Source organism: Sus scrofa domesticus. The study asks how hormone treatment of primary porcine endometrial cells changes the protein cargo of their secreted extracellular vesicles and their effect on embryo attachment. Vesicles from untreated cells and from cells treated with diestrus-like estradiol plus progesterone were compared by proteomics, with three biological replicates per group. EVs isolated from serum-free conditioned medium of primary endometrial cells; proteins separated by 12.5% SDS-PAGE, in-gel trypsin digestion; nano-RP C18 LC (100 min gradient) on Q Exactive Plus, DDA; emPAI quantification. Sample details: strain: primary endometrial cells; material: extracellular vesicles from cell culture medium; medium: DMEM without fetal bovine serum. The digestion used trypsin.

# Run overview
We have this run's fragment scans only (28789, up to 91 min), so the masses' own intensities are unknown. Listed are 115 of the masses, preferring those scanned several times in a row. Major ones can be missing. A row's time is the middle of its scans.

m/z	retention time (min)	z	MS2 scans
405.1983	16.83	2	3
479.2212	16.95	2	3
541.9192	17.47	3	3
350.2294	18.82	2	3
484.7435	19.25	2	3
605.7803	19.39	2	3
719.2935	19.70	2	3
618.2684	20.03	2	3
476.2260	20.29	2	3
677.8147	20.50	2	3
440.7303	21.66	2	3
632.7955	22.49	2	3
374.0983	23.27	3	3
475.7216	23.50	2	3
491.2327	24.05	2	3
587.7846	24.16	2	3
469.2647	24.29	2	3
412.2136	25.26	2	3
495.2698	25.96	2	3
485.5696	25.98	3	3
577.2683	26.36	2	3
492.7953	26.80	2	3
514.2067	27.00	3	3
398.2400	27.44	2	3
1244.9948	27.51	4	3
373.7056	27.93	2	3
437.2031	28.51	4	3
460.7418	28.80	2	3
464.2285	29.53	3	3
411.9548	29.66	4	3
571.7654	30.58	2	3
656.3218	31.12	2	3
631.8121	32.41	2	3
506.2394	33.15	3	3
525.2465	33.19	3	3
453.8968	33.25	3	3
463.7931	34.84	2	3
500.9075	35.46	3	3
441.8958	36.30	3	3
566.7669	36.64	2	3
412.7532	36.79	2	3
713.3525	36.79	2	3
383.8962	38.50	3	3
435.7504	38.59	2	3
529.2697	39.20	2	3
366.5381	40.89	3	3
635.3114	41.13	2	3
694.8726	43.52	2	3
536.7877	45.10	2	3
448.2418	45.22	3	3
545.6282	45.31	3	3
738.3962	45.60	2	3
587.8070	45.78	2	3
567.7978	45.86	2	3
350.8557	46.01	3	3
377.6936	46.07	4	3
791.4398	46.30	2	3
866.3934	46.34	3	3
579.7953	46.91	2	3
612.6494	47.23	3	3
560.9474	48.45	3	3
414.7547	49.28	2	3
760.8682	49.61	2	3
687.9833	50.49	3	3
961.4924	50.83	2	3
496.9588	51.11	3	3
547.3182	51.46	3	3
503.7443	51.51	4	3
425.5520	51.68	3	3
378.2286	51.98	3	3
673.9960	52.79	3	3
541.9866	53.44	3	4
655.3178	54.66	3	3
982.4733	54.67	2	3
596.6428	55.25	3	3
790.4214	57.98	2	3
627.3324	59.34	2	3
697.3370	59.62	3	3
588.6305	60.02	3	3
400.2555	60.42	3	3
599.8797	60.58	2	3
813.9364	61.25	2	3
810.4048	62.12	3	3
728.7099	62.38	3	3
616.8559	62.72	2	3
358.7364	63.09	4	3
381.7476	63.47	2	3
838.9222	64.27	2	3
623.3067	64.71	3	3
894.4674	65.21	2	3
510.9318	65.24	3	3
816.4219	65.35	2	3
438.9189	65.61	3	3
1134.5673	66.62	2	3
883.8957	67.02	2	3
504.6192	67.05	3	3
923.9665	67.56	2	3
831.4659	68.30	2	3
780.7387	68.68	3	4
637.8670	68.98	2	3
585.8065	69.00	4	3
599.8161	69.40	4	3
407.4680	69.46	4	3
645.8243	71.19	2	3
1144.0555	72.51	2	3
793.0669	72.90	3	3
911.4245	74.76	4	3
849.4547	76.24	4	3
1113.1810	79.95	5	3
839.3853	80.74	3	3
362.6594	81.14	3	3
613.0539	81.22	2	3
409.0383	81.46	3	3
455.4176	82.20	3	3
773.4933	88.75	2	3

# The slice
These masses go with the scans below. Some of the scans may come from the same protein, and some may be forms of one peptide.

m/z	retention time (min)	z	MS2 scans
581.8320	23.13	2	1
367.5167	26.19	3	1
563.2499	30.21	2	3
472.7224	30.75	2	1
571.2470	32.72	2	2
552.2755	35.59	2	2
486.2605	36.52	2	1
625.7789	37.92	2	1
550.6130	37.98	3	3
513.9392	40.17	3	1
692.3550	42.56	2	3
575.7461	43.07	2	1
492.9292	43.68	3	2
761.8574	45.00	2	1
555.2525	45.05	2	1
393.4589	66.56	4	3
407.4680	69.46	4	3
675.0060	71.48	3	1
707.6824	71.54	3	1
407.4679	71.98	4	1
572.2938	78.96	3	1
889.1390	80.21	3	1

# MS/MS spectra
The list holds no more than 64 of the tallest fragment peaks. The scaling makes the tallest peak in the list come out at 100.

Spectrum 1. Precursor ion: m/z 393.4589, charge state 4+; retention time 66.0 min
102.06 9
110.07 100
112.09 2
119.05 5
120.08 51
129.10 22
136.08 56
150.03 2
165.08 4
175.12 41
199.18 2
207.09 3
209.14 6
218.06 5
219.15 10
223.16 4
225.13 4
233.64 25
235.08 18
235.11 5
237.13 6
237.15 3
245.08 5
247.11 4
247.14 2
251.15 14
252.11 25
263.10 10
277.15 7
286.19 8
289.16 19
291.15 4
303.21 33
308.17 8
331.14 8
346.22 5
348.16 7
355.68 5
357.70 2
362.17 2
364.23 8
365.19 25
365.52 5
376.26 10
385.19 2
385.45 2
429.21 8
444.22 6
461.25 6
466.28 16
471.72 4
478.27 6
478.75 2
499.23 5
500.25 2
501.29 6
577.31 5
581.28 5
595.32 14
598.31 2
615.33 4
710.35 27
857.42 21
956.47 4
Putative peptide: NHLLHVFDEYKR (high, 99%)
Source protein: Annexin A4 (ANXA4, P08132)
Annotation:
m/z 110.07: imm H
m/z 136.08: imm Y
m/z 120.08: imm F
m/z 175.12: y1
m/z 303.21: y2
m/z 710.35: y5
m/z 365.19: b3
m/z 252.11: b2
m/z 233.64: y3²⁺
m/z 857.42: y6
m/z 289.16: y4-H2O²⁺
m/z 235.08: b2-NH3
m/z 466.28: y3
m/z 595.32: y4
m/z 251.15: internal HL
m/z 219.15: internal VF-CO
m/z 263.10: internal FD
m/z 102.06: imm E
m/z 286.19: y2-NH3
m/z 308.17: b5²⁺
m/z 364.23: internal HLL
m/z 429.21: y6²⁺
m/z 348.16: b3-NH3
m/z 237.13: internal HV
m/z 478.27: b4
m/z 209.14: internal HV-CO
m/z 501.29: internal HLLH
m/z 461.25: b4-NH3
m/z 355.68: y5²⁺
m/z 499.23: internal HVFD
m/z 577.31: y4-H2O
m/z 235.11: internal FD-CO
m/z 245.08: internal DE
m/z 615.33: b5
m/z 956.47: y7
m/z 225.13: y3-NH3²⁺
m/z 223.16: internal HL-CO
m/z 112.09: imm R-NH3
m/z 598.31: b5-NH3
m/z 478.75: y7²⁺
m/z 247.14: internal VF
m/z 357.70: b6²⁺
m/z 362.17: internal VFD

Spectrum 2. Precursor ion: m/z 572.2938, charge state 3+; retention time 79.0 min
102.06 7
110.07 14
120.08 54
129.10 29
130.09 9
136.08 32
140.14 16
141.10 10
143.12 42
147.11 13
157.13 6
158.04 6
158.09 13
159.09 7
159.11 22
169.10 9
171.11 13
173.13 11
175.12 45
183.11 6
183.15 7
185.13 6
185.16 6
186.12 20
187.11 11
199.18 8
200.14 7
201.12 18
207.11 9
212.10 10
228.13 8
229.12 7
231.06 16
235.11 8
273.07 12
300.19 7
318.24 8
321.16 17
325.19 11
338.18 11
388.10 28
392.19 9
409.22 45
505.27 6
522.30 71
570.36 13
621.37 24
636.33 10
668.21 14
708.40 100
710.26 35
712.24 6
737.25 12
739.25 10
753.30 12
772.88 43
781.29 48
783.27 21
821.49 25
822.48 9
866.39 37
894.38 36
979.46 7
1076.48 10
Putative peptide: GLGTDEDAIISVLAYR with a sodium ion in place of a proton (+21.982 Da) (unlocalised) (fairly high, 90%)
Source protein: Annexin A4 (ANXA4, P08132)
Annotation:
m/z 708.40: y6
m/z 522.30: y4
m/z 781.29: b8
m/z 175.12: y1
m/z 409.22: y3
m/z 772.88: y14²⁺
m/z 143.12: a2
m/z 866.39: a9
m/z 894.38: b9
m/z 710.26: b7
m/z 136.08: imm Y
m/z 821.49: y7
m/z 621.37: y5
m/z 159.11: internal SV-CO
m/z 201.12: internal IS
m/z 321.16: y2-NH3
m/z 171.11: b2
m/z 158.09: y1-NH3
m/z 753.30: a8
m/z 338.18: y2
m/z 187.11: internal SV
m/z 173.13: internal IS-CO
m/z 1076.48: b11-H2O
m/z 636.33: y11²⁺
m/z 207.11: internal AY-CO
m/z 392.19: y3-NH3
m/z 169.10: internal SV-H2O
m/z 235.11: internal AY
m/z 228.13: b3
m/z 200.14: a3
m/z 300.19: internal ISV
m/z 157.13: internal AI-CO
m/z 185.13: internal AI
m/z 183.11: internal IS-H2O
m/z 505.27: y4-NH3

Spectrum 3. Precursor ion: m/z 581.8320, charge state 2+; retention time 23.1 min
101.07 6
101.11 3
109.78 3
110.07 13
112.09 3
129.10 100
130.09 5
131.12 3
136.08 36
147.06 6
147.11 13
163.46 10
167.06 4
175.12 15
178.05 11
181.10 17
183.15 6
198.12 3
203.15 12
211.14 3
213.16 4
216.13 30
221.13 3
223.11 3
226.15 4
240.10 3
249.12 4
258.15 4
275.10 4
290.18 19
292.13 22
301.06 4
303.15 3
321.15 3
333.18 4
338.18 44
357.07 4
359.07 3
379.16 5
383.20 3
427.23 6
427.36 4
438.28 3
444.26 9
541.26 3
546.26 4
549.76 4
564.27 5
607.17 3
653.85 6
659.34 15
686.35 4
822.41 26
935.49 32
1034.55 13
Putative peptide: KVIYSQPTAR (high, 99%)
Source protein: Junctional adhesion molecule A (A0A8D1G4Q1)
Annotation:
m/z 136.08: imm Y
m/z 935.49: y8
m/z 822.41: y7
m/z 175.12: y1
m/z 659.34: y6
m/z 1034.55: y9
m/z 444.26: y4
m/z 427.23: y4-NH3
m/z 101.07: imm Q
m/z 379.16: internal YSQ
m/z 101.11: a1
m/z 112.09: imm R-NH3
m/z 211.14: b2-NH3

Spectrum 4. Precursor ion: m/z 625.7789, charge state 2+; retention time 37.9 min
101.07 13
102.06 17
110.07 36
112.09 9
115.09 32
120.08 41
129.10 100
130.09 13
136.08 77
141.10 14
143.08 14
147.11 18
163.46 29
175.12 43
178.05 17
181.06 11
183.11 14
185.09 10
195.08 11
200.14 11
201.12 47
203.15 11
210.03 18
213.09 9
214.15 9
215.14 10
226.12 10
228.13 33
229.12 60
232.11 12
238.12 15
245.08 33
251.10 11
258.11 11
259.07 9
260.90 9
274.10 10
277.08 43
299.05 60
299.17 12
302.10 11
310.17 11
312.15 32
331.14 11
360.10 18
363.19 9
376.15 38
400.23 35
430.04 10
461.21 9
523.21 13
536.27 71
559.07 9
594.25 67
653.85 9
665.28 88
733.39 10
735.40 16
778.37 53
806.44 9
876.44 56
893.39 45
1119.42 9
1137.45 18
Putative peptide: LDEDLAAC[+71.0371]C[+71.0371]R (fairly high, 90%)
Source protein: 2',3'-cyclic-nucleotide 3'-phosphodiesterase (CNP, A0A4X1U7M1)
Annotation:
m/z 665.28: y5
m/z 594.25: y4
m/z 229.12: b2
m/z 778.37: y6
m/z 201.12: a2
m/z 893.39: y7
m/z 175.12: y1
m/z 1137.45: y9
m/z 360.10: internal DED
m/z 102.06: imm E
m/z 523.21: y3
m/z 112.09: imm R-NH3

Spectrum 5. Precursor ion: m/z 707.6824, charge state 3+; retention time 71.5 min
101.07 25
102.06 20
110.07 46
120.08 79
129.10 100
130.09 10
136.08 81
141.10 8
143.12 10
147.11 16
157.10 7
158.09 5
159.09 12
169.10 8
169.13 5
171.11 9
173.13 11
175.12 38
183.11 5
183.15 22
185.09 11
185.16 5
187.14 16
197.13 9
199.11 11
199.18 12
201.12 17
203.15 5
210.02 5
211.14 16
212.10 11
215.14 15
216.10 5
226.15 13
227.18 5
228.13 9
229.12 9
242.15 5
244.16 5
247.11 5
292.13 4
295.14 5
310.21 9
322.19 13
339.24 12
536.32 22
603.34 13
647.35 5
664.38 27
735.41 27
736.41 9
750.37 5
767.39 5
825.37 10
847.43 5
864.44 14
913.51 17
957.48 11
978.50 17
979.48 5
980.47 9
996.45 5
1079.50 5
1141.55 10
Putative peptide: KFVEVM[+15.9949]TEYNEAQTLFR (high, 99%)
Source protein: Syntaxin-2 (A0A4X1UP92)
Annotation:
m/z 136.08: imm Y
m/z 120.08: imm F
m/z 175.12: y1
m/z 735.41: y6
m/z 664.38: y5
m/z 101.07: imm Q
m/z 536.32: y4
m/z 102.06: imm E
m/z 978.50: y8
m/z 864.44: y7
m/z 603.34: b5
m/z 322.19: y2
m/z 1141.55: y9
m/z 980.47: b8
m/z 750.37: b6
m/z 847.43: y7-NH3
m/z 158.09: y1-NH3
m/z 647.35: y5-NH3

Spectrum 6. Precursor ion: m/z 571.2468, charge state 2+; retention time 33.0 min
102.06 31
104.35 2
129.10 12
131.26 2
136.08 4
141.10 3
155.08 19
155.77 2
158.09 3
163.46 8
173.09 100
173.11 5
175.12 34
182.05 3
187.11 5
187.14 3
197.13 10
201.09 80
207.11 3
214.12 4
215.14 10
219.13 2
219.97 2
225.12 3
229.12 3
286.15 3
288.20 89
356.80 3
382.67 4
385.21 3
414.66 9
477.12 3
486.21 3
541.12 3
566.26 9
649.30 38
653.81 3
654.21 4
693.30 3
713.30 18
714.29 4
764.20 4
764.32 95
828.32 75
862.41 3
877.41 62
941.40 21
Putative peptide: AEIDM[+15.9949]M[+31.9898]DIR (fairly high, 90%)
Source protein: Annexin A4 (ANXA4, P08132)
Annotation:
m/z 173.09: a2
m/z 764.32: y6-CH4SO
m/z 288.20: y2
m/z 201.09: b2
m/z 828.32: y6
m/z 877.41: y7-CH4SO
m/z 649.30: y5-CH4SO
m/z 175.12: y1
m/z 102.06: imm E
m/z 941.40: y7
m/z 713.30: y5
m/z 566.26: y4
m/z 414.66: y6²⁺
m/z 382.67: y6-CH4SO²⁺
m/z 229.12: internal ID
m/z 541.12: internal DM[+15.9949]M[+31.9898]D
m/z 385.21: y3-H2O
m/z 158.09: y1-NH3

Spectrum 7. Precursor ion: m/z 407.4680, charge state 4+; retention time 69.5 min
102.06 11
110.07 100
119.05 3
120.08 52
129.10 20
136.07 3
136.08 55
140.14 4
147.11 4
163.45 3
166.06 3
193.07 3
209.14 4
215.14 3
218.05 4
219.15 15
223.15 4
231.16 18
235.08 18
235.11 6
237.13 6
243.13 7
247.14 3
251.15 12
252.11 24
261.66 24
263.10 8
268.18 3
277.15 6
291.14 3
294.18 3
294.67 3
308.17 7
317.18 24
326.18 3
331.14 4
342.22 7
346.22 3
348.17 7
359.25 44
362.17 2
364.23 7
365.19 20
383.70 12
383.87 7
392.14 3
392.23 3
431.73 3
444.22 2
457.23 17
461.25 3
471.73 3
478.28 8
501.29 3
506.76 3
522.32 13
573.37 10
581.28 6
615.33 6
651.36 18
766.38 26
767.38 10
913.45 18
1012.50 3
Against scan 1, the neutral mass is about 56.04 Da heavier. Recurring here: scan 1's b2, b3, b4, b5 and b5²⁺. Moved by the same mass, divided by the ion's charge: that scan's y2 to 359.25, y3 to 522.32, y3²⁺ to 261.66, y4 to 651.36, y5 to 766.38.
Putative peptide: NHLLHVFDEYK[+56.0262]R (fairly high, 85%)
Source protein: Annexin A4 (ANXA4, P08132)
Annotation:
m/z 110.07: imm H
m/z 136.08: imm Y
m/z 120.08: imm F
m/z 359.25: y2
m/z 766.38: y5
m/z 252.11: b2
m/z 317.18: y4-H2O²⁺
m/z 261.66: y3²⁺
m/z 365.19: b3
m/z 235.08: b2-NH3
m/z 651.36: y4
m/z 913.45: y6
m/z 457.23: y6²⁺
m/z 219.15: internal VF-CO
m/z 522.32: y3
m/z 251.15: internal HL
m/z 383.70: y5²⁺
m/z 102.06: imm E
m/z 263.10: internal FD
m/z 478.28: b4
m/z 348.17: b3-NH3
m/z 383.87: y8³⁺
m/z 308.17: b5²⁺
m/z 342.22: y2-NH3
m/z 237.13: internal HV
m/z 615.33: b5
m/z 209.14: internal HV-CO
m/z 1012.50: y7
m/z 461.25: b4-NH3
m/z 506.76: y7²⁺
m/z 247.14: internal VF
m/z 326.18: y4²⁺

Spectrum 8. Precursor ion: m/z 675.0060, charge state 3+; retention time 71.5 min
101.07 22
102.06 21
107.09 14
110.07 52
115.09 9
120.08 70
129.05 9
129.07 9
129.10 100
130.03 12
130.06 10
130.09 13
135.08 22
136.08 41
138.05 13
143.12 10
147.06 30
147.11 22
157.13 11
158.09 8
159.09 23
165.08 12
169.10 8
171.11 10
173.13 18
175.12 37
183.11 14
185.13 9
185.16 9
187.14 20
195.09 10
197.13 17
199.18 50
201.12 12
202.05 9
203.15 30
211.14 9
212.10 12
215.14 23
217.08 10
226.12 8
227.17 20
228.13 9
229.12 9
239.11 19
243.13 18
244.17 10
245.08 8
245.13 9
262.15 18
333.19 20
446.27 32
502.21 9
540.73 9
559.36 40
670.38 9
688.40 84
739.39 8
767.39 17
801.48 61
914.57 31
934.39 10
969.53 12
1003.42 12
Putative peptide: AM[+15.9949]KGAGTDEGC[+71.0371]LIEILASR selected as M+1 (fairly high, 90%)
Source protein: Annexin A4 (ANXA4, P08132)
Annotation:
m/z 688.40: y6
m/z 801.48: y7
m/z 559.36: y5
m/z 175.12: y1
m/z 446.27: y4
m/z 914.57: y8
m/z 102.06: imm E
m/z 333.19: y3
m/z 262.15: y2
m/z 934.39: b10
m/z 670.38: y6-H2O
m/z 245.13: y2-NH3
m/z 229.12: b5-H2O²⁺
m/z 158.09: y1-NH3

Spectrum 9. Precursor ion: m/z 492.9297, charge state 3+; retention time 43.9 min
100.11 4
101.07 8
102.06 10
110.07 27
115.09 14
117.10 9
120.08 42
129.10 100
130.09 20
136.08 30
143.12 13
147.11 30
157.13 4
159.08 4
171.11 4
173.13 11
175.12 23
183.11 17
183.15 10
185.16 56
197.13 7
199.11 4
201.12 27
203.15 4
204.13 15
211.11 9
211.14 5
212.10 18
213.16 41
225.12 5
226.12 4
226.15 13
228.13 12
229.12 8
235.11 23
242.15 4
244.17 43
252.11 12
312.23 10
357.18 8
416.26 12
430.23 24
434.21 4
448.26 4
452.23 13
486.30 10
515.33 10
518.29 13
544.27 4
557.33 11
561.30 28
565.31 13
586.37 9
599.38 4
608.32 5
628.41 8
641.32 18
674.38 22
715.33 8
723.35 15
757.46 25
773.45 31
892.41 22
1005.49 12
Putative peptide: NHSIILSAPNPEGK (fairly high, 95%)
Source protein: Syntaxin-2 (A0A4X1UP92)
Annotation:
m/z 129.10: y1-H2O
m/z 147.11: y1
m/z 110.07: imm H
m/z 430.23: y4
m/z 130.09: y1-NH3
m/z 641.32: y6
m/z 204.13: y2
m/z 565.31: b5
m/z 452.23: b4
m/z 252.11: b2
m/z 102.06: imm E
m/z 434.21: b4-H2O
m/z 544.27: y5
Apparently also in the isolation window: LVVLGSGGVGK [z=2] - b2 213.16, b3 312.23, y7 561.30, y8 674.38, y9 773.45

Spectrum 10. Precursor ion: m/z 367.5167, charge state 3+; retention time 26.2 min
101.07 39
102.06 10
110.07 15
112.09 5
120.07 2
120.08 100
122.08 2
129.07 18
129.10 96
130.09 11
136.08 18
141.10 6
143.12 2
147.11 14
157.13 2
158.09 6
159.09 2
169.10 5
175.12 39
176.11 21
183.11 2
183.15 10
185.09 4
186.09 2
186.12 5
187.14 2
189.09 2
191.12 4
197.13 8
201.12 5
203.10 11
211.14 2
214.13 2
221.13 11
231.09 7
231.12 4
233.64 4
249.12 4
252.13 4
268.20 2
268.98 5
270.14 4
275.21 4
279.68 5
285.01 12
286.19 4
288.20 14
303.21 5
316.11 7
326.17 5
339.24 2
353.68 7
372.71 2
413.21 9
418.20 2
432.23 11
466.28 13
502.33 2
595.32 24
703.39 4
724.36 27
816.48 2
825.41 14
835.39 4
Putative peptide: GAFTEEYKR (high, 99%)
Source protein: 2',3'-cyclic-nucleotide 3'-phosphodiesterase (CNP, A0A4X1U7M1)
Annotation:
m/z 120.08: imm F
m/z 101.07: a2
m/z 175.12: y1
m/z 724.36: y5
m/z 595.32: y4
m/z 129.07: b2
m/z 136.08: imm Y
m/z 825.41: y6
m/z 466.28: y3
m/z 221.13: internal FT-CO
m/z 102.06: imm E
m/z 413.21: y6²⁺
m/z 353.68: y5-H2O²⁺
m/z 158.09: y1-NH3
m/z 303.21: y2
m/z 112.09: imm R-NH3
m/z 233.64: y3²⁺
m/z 286.19: y2-NH3
m/z 249.12: internal FT

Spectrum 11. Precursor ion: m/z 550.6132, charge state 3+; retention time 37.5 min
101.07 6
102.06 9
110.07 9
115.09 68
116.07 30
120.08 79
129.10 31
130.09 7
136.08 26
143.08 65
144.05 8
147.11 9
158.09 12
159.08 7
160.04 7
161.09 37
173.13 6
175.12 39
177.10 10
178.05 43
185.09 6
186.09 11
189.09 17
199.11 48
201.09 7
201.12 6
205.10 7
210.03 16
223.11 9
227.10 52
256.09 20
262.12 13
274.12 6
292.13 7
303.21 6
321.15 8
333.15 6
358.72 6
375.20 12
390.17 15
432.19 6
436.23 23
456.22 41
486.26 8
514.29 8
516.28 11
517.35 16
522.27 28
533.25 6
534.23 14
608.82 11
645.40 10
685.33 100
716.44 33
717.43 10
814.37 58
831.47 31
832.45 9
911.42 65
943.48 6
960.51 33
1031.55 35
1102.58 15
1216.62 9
Putative peptide: AASGFNAAEDAQTLRK (high, 99%)
Source protein: Annexin A4 (ANXA4, P08132)
Annotation:
m/z 120.08: imm F
m/z 115.09: a2
m/z 143.08: b2
m/z 1031.55: y9
m/z 716.44: y6
m/z 960.51: y8
m/z 831.47: y7
m/z 129.10: y1-H2O
m/z 517.35: y4
m/z 1102.58: y10
m/z 516.28: y9²⁺
m/z 608.82: y11²⁺
m/z 645.40: y5
m/z 147.11: y1
m/z 1216.62: y11
m/z 102.06: imm E
m/z 130.09: y1-NH3
m/z 292.13: internal SGF
m/z 303.21: y2
m/z 358.72: y6²⁺
m/z 333.15: internal FNA
m/z 943.48: y8-NH3
m/z 101.07: imm Q
m/z 274.12: internal SGF-H2O

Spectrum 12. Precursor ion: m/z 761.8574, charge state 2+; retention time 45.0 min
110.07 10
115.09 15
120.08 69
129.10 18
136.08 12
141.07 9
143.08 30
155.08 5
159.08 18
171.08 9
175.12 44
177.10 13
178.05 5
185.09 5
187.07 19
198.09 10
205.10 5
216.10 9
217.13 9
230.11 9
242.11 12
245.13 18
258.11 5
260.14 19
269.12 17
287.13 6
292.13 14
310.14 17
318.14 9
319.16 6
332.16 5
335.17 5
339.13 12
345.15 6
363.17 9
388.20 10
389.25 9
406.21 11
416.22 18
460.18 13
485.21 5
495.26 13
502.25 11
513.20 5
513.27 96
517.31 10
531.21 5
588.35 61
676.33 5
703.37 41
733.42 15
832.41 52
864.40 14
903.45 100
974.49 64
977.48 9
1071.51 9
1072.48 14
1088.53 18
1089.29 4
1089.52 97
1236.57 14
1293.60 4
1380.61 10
Putative peptide: AASGFN[+0.9840]AAEDAQTLR (high, 98%)
Source protein: Annexin A4 (ANXA4, P08132)
Annotation:
m/z 903.45: y8
m/z 1089.52: y10
m/z 120.08: imm F
m/z 974.49: y9
m/z 588.35: y5
m/z 832.41: y7
m/z 175.12: y1
m/z 703.37: y6
m/z 143.08: b2
m/z 187.07: internal N[+0.9840]A
m/z 159.08: internal AS
m/z 269.12: b4-H2O
m/z 115.09: a2
m/z 1072.48: y10-NH3
m/z 292.13: internal SGF
m/z 1236.57: y11
m/z 177.10: internal GF-CO
m/z 198.09: internal ASG-H2O
m/z 517.31: y4
m/z 230.11: b3
m/z 1071.51: y10-H2O
m/z 363.17: internal ASGF
m/z 141.07: internal AS-H2O
m/z 389.25: y3
m/z 216.10: internal ASG
m/z 287.13: b4
m/z 205.10: internal GF
m/z 531.21: b6-H2O
m/z 258.11: internal N[+0.9840]AA
m/z 1293.60: y12

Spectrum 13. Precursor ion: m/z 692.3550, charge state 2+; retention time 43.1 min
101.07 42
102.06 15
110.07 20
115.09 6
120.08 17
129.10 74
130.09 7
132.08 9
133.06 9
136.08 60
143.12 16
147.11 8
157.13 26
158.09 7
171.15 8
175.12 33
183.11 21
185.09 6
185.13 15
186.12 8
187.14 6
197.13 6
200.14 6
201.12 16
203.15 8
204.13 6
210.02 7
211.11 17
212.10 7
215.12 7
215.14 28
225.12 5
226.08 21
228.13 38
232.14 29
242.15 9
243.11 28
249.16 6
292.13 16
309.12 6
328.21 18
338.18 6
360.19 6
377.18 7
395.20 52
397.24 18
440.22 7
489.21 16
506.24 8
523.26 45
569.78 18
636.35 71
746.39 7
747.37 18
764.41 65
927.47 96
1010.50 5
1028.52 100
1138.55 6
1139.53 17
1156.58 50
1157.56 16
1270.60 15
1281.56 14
Putative peptide: INQTYQLQYGR (high, 99%)
Source protein: Annexin A4 (ANXA4, P08132)
Annotation:
m/z 1028.52: y8
m/z 927.47: y7
m/z 636.35: y5
m/z 764.41: y6
m/z 136.08: imm Y
m/z 395.20: y3
m/z 1156.58: y9
m/z 523.26: y4
m/z 101.07: imm Q
m/z 228.13: b2
m/z 175.12: y1
m/z 232.14: y2
m/z 243.11: internal NQ
m/z 747.37: y6-NH3
m/z 569.78: y9-H2O²⁺
m/z 211.11: b2-NH3
m/z 292.13: internal YQ
m/z 242.15: internal QL
m/z 506.24: y4-NH3
m/z 158.09: y1-NH3
m/z 215.12: y2-NH3
m/z 440.22: b4-NH3
m/z 338.18: b3-H2O
m/z 200.14: a2
m/z 1010.50: y8-H2O

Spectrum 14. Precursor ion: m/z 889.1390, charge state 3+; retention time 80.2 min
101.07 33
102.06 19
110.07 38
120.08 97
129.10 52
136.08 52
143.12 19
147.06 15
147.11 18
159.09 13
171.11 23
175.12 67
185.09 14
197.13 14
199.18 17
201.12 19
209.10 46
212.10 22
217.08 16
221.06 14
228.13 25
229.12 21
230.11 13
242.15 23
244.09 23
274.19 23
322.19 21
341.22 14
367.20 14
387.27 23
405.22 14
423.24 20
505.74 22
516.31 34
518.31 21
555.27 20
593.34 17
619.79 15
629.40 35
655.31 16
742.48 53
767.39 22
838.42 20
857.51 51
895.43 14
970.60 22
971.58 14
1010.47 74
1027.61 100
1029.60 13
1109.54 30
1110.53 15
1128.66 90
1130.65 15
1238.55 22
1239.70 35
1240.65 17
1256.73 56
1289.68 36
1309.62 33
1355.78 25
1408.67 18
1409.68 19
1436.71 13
Putative peptide: AHITLGC[+71.0371]AGDVEAVQTGLDLLEIVR selected as M+1 (fairly high, 90%)
Source protein: 2',3'-cyclic-nucleotide 3'-phosphodiesterase (CNP, A0A4X1U7M1)
Annotation:
m/z 1027.61: y9
m/z 1128.66: y10
m/z 1010.47: b10
m/z 175.12: y1
m/z 1256.73: y11
m/z 742.48: y6
m/z 857.51: y7
m/z 209.10: b2
m/z 110.07: imm H
m/z 1239.70: y11-NH3
m/z 629.40: y5
m/z 516.31: y4
m/z 1309.62: b13
m/z 101.07: imm Q
m/z 1109.54: b11
m/z 228.13: internal VQ
m/z 1355.78: y12
m/z 387.27: y3
m/z 244.09: internal AGD
m/z 171.11: internal LG
m/z 274.19: y2
m/z 970.60: y8
m/z 767.39: b7
m/z 505.74: b10²⁺
m/z 212.10: internal QT-H2O
m/z 322.19: b3
m/z 229.12: internal VE
m/z 518.31: b5-H2O
m/z 838.42: b8
m/z 423.24: b4
m/z 555.27: b11²⁺
m/z 201.12: internal VE-CO
m/z 143.12: internal LG-CO
m/z 1409.68: b14 M+1
m/z 102.06: imm E
m/z 1408.67: b14
m/z 593.34: b6
m/z 655.31: b13²⁺
m/z 619.79: b12²⁺
m/z 895.43: b9
m/z 405.22: b4-H2O
m/z 230.11: internal QT

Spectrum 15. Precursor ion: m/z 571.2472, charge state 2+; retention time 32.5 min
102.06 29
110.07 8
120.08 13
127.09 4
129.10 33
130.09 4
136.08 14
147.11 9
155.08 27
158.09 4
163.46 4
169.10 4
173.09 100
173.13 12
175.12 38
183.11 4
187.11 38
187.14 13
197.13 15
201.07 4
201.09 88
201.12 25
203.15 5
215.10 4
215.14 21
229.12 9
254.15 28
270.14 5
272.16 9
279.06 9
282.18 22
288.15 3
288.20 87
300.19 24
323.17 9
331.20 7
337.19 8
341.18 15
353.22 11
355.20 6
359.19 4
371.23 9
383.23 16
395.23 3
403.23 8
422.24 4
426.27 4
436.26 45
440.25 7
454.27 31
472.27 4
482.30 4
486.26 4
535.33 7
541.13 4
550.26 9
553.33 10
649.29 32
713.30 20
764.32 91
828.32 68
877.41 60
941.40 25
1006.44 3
Same precursor as scan 6. A modification may sit on another residue here, which would move the fragments between the two sites. The peaks in common include scan 6's b2, y1, y2, y5, y6 and y7.
Putative peptide: AEIDM[+31.9898]M[+15.9949]DIR (fairly high, 90%)
Source protein: Annexin A4 (ANXA4, P08132)
Annotation:
m/z 173.09: a2
m/z 764.32: y6-CH4SO
m/z 201.09: b2
m/z 288.20: y2
m/z 828.32: y6
m/z 877.41: y7-CH4SO
m/z 175.12: y1
m/z 649.29: y5-CH4SO
m/z 102.06: imm E
m/z 941.40: y7
m/z 713.30: y5
m/z 550.26: y4
m/z 403.23: y3
m/z 158.09: y1-NH3
m/z 541.13: internal DM[+31.9898]M[+15.9949]D
m/z 486.26: y4-CH4SO
m/z 1006.44: y8-CH4SO

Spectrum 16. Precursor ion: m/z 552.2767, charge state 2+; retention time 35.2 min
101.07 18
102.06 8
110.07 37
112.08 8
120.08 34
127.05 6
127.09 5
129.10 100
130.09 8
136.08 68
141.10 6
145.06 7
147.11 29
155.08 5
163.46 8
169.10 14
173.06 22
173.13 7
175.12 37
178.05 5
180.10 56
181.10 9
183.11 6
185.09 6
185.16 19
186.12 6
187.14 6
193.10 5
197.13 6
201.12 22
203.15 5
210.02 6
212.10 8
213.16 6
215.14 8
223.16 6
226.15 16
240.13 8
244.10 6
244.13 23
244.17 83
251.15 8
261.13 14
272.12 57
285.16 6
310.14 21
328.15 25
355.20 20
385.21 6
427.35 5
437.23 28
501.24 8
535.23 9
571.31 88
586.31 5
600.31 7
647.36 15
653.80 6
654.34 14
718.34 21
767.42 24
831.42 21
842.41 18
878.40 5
Putative peptide: DGVLM[+15.9949]PTEPK selected as M+1 (high, 99%)
Source protein: Junctional adhesion molecule A (A0A8D1G4Q1)
Annotation:
m/z 129.10: y1-H2O
m/z 571.31: y5
m/z 244.17: y2
m/z 272.12: b3
m/z 147.11: y1
m/z 328.15: internal PTE
m/z 767.42: y7-CH4SO
m/z 244.13: a3
m/z 173.06: b2
m/z 718.34: y6
m/z 831.42: y7
m/z 310.14: internal PTE-H2O
m/z 355.20: y3-H2O
m/z 226.15: y2-H2O
m/z 130.09: y1-NH3
m/z 102.06: imm E
m/z 145.06: a2
m/z 385.21: b4

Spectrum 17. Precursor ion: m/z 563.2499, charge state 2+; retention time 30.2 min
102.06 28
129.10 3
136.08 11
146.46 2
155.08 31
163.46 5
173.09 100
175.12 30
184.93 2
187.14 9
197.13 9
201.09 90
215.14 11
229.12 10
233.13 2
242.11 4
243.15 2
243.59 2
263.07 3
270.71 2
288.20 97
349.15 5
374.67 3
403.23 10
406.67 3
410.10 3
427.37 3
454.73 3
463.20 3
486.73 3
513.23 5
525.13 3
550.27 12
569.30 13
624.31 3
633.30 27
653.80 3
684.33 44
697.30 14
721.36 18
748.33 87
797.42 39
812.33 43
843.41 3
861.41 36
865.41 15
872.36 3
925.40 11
Against scan 6, the neutral mass is about 15.99 Da lighter. The peaks in common include scan 6's b2, y1 and y2. Shifted by that mass, divided by the ion's charge: scan 6's y4 to 550.27, y5 to 697.30, y6 to 812.33, y6²⁺ to 406.67.
Putative peptide: AEIDM[+15.9949]M[+15.9949]DIR (high, 99%)
Source protein: Annexin A4 (ANXA4, P08132)
Annotation:
m/z 173.09: a2
m/z 288.20: y2
m/z 201.09: b2
m/z 748.33: y6-CH4SO
m/z 812.33: y6
m/z 861.41: y7-CH4SO
m/z 175.12: y1
m/z 102.06: imm E
m/z 633.30: y5-CH4SO
m/z 697.30: y5
m/z 550.27: y4
m/z 403.23: y3
m/z 229.12: internal ID
m/z 349.15: y5²⁺
m/z 406.67: y6²⁺
m/z 410.10: internal DM[+15.9949]M[+15.9949]
m/z 374.67: y6-CH4SO²⁺
m/z 525.13: internal DM[+15.9949]M[+15.9949]D

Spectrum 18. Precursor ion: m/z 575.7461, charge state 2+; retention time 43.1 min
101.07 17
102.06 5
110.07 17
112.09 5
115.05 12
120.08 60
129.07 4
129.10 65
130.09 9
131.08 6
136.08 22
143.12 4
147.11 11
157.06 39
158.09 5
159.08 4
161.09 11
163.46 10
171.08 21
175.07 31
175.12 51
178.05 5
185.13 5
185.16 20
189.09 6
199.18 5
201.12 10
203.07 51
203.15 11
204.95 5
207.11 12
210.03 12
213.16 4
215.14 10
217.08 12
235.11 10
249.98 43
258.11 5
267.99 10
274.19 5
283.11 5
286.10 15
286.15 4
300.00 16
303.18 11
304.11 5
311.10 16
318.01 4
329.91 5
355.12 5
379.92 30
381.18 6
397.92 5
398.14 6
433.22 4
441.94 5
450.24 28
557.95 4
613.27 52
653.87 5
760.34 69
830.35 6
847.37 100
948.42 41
Putative peptide: SDTSFM[+31.9898]FQR (fairly high, 90%)
Source protein: Annexin A4 (ANXA4, P08132)
Annotation:
m/z 847.37: y6
m/z 760.34: y5
m/z 120.08: imm F
m/z 613.27: y4
m/z 175.12: y1
m/z 203.07: b2
m/z 948.42: y7
m/z 175.07: a2
m/z 450.24: y3
m/z 171.08: internal TS-H2O
m/z 101.07: imm Q
m/z 311.10: internal FM[+31.9898]
m/z 286.10: b3-H2O
m/z 207.11: internal SF-CO
m/z 217.08: internal DT
m/z 161.09: internal TS-CO
m/z 303.18: y2
m/z 235.11: internal SF
m/z 398.14: internal SFM[+31.9898]
m/z 830.35: y6-NH3
m/z 189.09: internal TS
m/z 112.09: imm R-NH3
m/z 304.11: b3
m/z 158.09: y1-NH3
m/z 283.11: internal FM[+31.9898]-CO
m/z 433.22: y3-NH3
m/z 286.15: y2-NH3

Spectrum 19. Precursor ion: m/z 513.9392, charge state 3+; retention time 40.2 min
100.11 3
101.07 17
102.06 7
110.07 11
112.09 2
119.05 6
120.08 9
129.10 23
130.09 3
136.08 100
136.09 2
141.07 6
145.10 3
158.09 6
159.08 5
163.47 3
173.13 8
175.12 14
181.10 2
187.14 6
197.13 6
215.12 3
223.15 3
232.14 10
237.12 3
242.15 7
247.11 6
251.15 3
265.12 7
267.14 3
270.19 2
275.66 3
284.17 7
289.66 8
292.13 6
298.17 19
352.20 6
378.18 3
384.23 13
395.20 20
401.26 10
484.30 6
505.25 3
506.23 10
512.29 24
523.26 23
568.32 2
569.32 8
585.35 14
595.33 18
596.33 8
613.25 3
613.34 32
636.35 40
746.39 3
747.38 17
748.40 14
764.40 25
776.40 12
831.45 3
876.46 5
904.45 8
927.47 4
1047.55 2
Against scan 13, this peptide measures about 156.10 Da heavier. The peaks in common include scan 13's y1, y2, y3, y4, y5, y6 and y7. Moved by the same mass: scan 13's b2 to 384.23 (b3 here).
Putative peptide: RINQTYQLQYGR (high, 99%)
Source protein: Annexin A4 (ANXA4, P08132)
Annotation:
m/z 136.08: imm Y
m/z 636.35: y5
m/z 613.34: b5
m/z 764.40: y6
m/z 512.29: b4
m/z 523.26: y4
m/z 395.20: y3
m/z 298.17: b5-H2O²⁺
m/z 595.33: b5-H2O
m/z 747.38: y6-NH3
m/z 101.07: imm Q
m/z 175.12: y1
m/z 585.35: a5
m/z 748.40: a6
m/z 384.23: b3
m/z 776.40: b6
m/z 506.23: y4-NH3
m/z 232.14: y2
m/z 904.45: b7
m/z 242.15: internal QL
m/z 265.12: internal TY
m/z 292.13: internal YQ
m/z 158.09: y1-NH3
m/z 484.30: a4
m/z 247.11: internal TY-H2O
m/z 876.46: a7
m/z 927.47: y7
m/z 505.25: y4-H2O
m/z 237.12: internal TY-CO
m/z 215.12: y2-NH3
m/z 378.18: y3-NH3
m/z 112.09: imm R-NH3
m/z 270.19: b2

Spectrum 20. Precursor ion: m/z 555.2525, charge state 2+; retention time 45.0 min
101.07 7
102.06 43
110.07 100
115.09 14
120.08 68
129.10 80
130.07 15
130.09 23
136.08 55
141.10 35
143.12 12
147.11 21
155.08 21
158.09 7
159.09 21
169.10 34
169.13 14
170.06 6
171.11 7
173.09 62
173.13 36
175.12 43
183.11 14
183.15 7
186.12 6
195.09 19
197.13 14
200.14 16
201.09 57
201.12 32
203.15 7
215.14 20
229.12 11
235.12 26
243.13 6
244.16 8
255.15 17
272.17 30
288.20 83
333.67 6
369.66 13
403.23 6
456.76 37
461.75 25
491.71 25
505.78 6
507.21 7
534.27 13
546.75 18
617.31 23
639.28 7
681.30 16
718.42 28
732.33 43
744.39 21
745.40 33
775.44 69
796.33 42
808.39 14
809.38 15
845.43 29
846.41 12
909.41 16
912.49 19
Against scan 17, this peptide measures about 15.99 Da lighter. Shared peaks include that scan's b2, y1, y2 and y3. Moved by the same mass: that scan's y4 to 534.27, y5 to 681.30, y6 to 796.33.
Putative peptide: AEIDM[+15.9949]MDIR (fairly high, 95%)
Source protein: Annexin A4 (ANXA4, P08132)
Annotation:
m/z 288.20: y2
m/z 173.09: a2
m/z 201.09: b2
m/z 732.33: y6-CH4SO
m/z 102.06: imm E
m/z 175.12: y1
m/z 796.33: y6
m/z 617.31: y5-CH4SO
m/z 909.41: y7
m/z 681.30: y5
m/z 534.27: y4
m/z 158.09: y1-NH3
m/z 403.23: y3

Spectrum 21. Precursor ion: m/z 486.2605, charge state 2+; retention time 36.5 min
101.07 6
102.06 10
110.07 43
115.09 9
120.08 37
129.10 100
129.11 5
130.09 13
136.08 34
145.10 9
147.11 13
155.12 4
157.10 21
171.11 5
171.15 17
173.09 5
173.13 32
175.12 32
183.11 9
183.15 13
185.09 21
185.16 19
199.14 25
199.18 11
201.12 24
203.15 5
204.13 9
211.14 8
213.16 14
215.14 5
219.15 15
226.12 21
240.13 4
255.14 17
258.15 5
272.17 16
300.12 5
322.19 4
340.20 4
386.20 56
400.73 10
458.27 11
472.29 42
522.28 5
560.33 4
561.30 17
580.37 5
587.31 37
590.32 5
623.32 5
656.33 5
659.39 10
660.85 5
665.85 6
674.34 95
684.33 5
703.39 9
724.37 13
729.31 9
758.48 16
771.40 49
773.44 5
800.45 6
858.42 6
Putative peptide: LSPSDSLPR (high, 99%)
Source protein: 2',3'-cyclic-nucleotide 3'-phosphodiesterase (CNP, A0A4X1U7M1)
Annotation:
m/z 674.34: y6
m/z 386.20: y7²⁺
m/z 771.40: y7
m/z 472.29: y4
m/z 587.31: y5
m/z 173.13: a2
m/z 175.12: y1
m/z 201.12: b2
m/z 255.14: y2-NH3
m/z 272.17: y2
m/z 183.11: b2-H2O
m/z 656.33: y6-H2O
m/z 300.12: internal PSD
m/z 129.11: imm R

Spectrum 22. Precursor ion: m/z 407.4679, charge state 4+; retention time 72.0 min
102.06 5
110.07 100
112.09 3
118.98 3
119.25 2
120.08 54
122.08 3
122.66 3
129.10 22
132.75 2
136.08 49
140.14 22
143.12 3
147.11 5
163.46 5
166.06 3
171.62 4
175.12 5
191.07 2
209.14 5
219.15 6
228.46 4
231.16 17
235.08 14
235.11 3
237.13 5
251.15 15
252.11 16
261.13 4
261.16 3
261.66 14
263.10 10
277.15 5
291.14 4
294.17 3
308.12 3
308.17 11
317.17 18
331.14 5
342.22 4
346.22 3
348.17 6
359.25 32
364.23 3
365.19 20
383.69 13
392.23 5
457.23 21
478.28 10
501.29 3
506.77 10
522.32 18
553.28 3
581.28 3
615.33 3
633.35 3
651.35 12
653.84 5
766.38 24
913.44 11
The same precursor as scan 7, but 3 min later. Recurring here: that scan's b5, b5²⁺, y4, y5, y5²⁺, y6, y6²⁺ and y7²⁺.
Putative peptide: NHLLHVFDEYK[+56.0262]R (medium, 65%)
Source protein: Annexin A4 (ANXA4, P08132), if the peptide is right
Annotation:
m/z 110.07: imm H
m/z 120.08: imm F
m/z 136.08: imm Y
m/z 766.38: y5
m/z 457.23: y6²⁺
m/z 365.19: b3
m/z 317.17: y4-H2O²⁺
m/z 252.11: b2
m/z 251.15: internal HL
m/z 235.08: b2-NH3
m/z 383.69: y5²⁺
m/z 651.35: y4
m/z 308.17: b5²⁺
m/z 913.44: y6
m/z 478.28: b4
m/z 506.77: y7²⁺
m/z 263.10: internal FD
m/z 348.17: b3-NH3
m/z 102.06: imm E
m/z 209.14: internal HV-CO
m/z 237.13: internal HV
m/z 175.12: y1
m/z 553.28: b9²⁺
m/z 633.35: y4-H2O
m/z 364.23: internal HLL
m/z 501.29: internal HLLH
m/z 235.11: internal FD-CO
m/z 112.09: imm R-NH3
m/z 615.33: b5

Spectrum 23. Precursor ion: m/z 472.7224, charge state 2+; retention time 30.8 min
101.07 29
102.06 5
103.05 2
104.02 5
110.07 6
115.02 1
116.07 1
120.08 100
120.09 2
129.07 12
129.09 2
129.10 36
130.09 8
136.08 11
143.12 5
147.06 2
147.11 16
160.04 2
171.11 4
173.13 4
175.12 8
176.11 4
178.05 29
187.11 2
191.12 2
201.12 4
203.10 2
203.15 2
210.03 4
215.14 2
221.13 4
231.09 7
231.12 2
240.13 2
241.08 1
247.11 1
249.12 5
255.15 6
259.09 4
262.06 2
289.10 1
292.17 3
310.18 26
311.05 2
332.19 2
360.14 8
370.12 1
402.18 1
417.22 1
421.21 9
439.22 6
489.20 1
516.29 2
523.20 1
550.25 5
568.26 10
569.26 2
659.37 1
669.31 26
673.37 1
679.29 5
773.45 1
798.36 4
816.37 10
Against scan 10, this peptide measures about 156.10 Da lighter. Shared peaks include that scan's b2. Moved by the same mass: scan 10's y2 to 147.11 (y1 here), y3 to 310.18 (y2 here), y4 to 439.22 (y3 here), y5 to 568.26 (y4 here), y6 to 669.31 (y5 here).
Putative peptide: GAFTEEYK (high, 99%)
Source protein: 2',3'-cyclic-nucleotide 3'-phosphodiesterase (CNP, A0A4X1U7M1)
Annotation:
m/z 120.08: imm F
m/z 129.10: y1-H2O
m/z 101.07: a2
m/z 310.18: y2
m/z 669.31: y5
m/z 147.11: y1
m/z 129.07: b2
m/z 136.08: imm Y
m/z 816.37: y6
m/z 568.26: y4
m/z 421.21: y3-H2O
m/z 360.14: internal TEE
m/z 130.09: y1-NH3
m/z 439.22: y3
m/z 550.25: y4-H2O
m/z 102.06: imm E
m/z 249.12: internal FT
m/z 221.13: internal FT-CO
m/z 798.36: y6-H2O
m/z 259.09: internal EE
m/z 292.17: y2-H2O
m/z 523.20: internal TEEY
m/z 241.08: internal EE-H2O

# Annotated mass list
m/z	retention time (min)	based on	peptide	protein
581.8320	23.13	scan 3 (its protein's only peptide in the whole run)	KVIYSQPTAR	Junctional adhesion molecule A (A0A8D1G4Q1) (rests on one peptide)
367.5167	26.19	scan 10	GAFTEEYKR	CNP
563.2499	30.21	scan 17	AEIDM[+15.9949]M[+15.9949]DIR	ANXA4
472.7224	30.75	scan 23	GAFTEEYK	CNP
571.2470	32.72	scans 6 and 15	AEIDM[+31.9898]M[+15.9949]DIR	ANXA4
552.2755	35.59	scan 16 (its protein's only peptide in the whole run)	DGVLM[+15.9949]PTEPK selected as M+1	Junctional adhesion molecule A (A0A8D1G4Q1) (rests on one peptide)
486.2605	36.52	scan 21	LSPSDSLPR	CNP
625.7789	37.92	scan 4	LDEDLAAC[+71.0371]C[+71.0371]R	CNP
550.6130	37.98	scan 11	AASGFNAAEDAQTLRK	ANXA4
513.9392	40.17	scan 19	RINQTYQLQYGR	ANXA4
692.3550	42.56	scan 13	INQTYQLQYGR	ANXA4
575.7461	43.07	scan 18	SDTSFM[+31.9898]FQR	ANXA4
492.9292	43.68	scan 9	NHSIILSAPNPEGK	Syntaxin-2 (A0A4X1UP92)
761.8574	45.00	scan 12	AASGFN[+0.9840]AAEDAQTLR	ANXA4
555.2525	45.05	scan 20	AEIDM[+15.9949]MDIR	ANXA4
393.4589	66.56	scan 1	NHLLHVFDEYKR	ANXA4
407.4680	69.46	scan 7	NHLLHVFDEYK[+56.0262]R	ANXA4
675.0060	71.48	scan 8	AM[+15.9949]KGAGTDEGC[+71.0371]LIEILASR selected as M+1	ANXA4
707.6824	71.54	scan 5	KFVEVM[+15.9949]TEYNEAQTLFR	Syntaxin-2 (A0A4X1UP92)
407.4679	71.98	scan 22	NHLLHVFDEYK[+56.0262]R (uncertain)	ANXA4, if the peptide is right
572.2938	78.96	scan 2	GLGTDEDAIISVLAYR + a sodium ion in place of a proton (+21.982 Da) (site open)	ANXA4
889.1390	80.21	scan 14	AHITLGC[+71.0371]AGDVEAVQTGLDLLEIVR selected as M+1	CNP

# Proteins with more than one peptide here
- Scans 1, 2, 6, 7, 8, 11, 12, 13, 15, 17, 18, 19 and 20: 9 peptides of Annexin A4 (ANXA4, P08132). These scans cover residues 10-25, 29-44, 98-116, 123-134, 142-150, 203-214 and 276-284 of its 319 residues. Scan 22 may belong here too.
- Scans 3 and 16: 2 peptides of Junctional adhesion molecule A (A0A8D1G4Q1). These scans cover residues 168-177 and 276-285 of its 347 residues.
- Scans 4, 10, 14, 21 and 23: 5 peptides of 2',3'-cyclic-nucleotide 3'-phosphodiesterase (CNP, A0A4X1U7M1). These scans cover residues 95-113, 317-325 and 329-353 of its 421 residues.
- Scans 5 and 9: 2 peptides of Syntaxin-2 (A0A4X1UP92). These scans cover residues 56-69 and 125-141 of its 328 residues.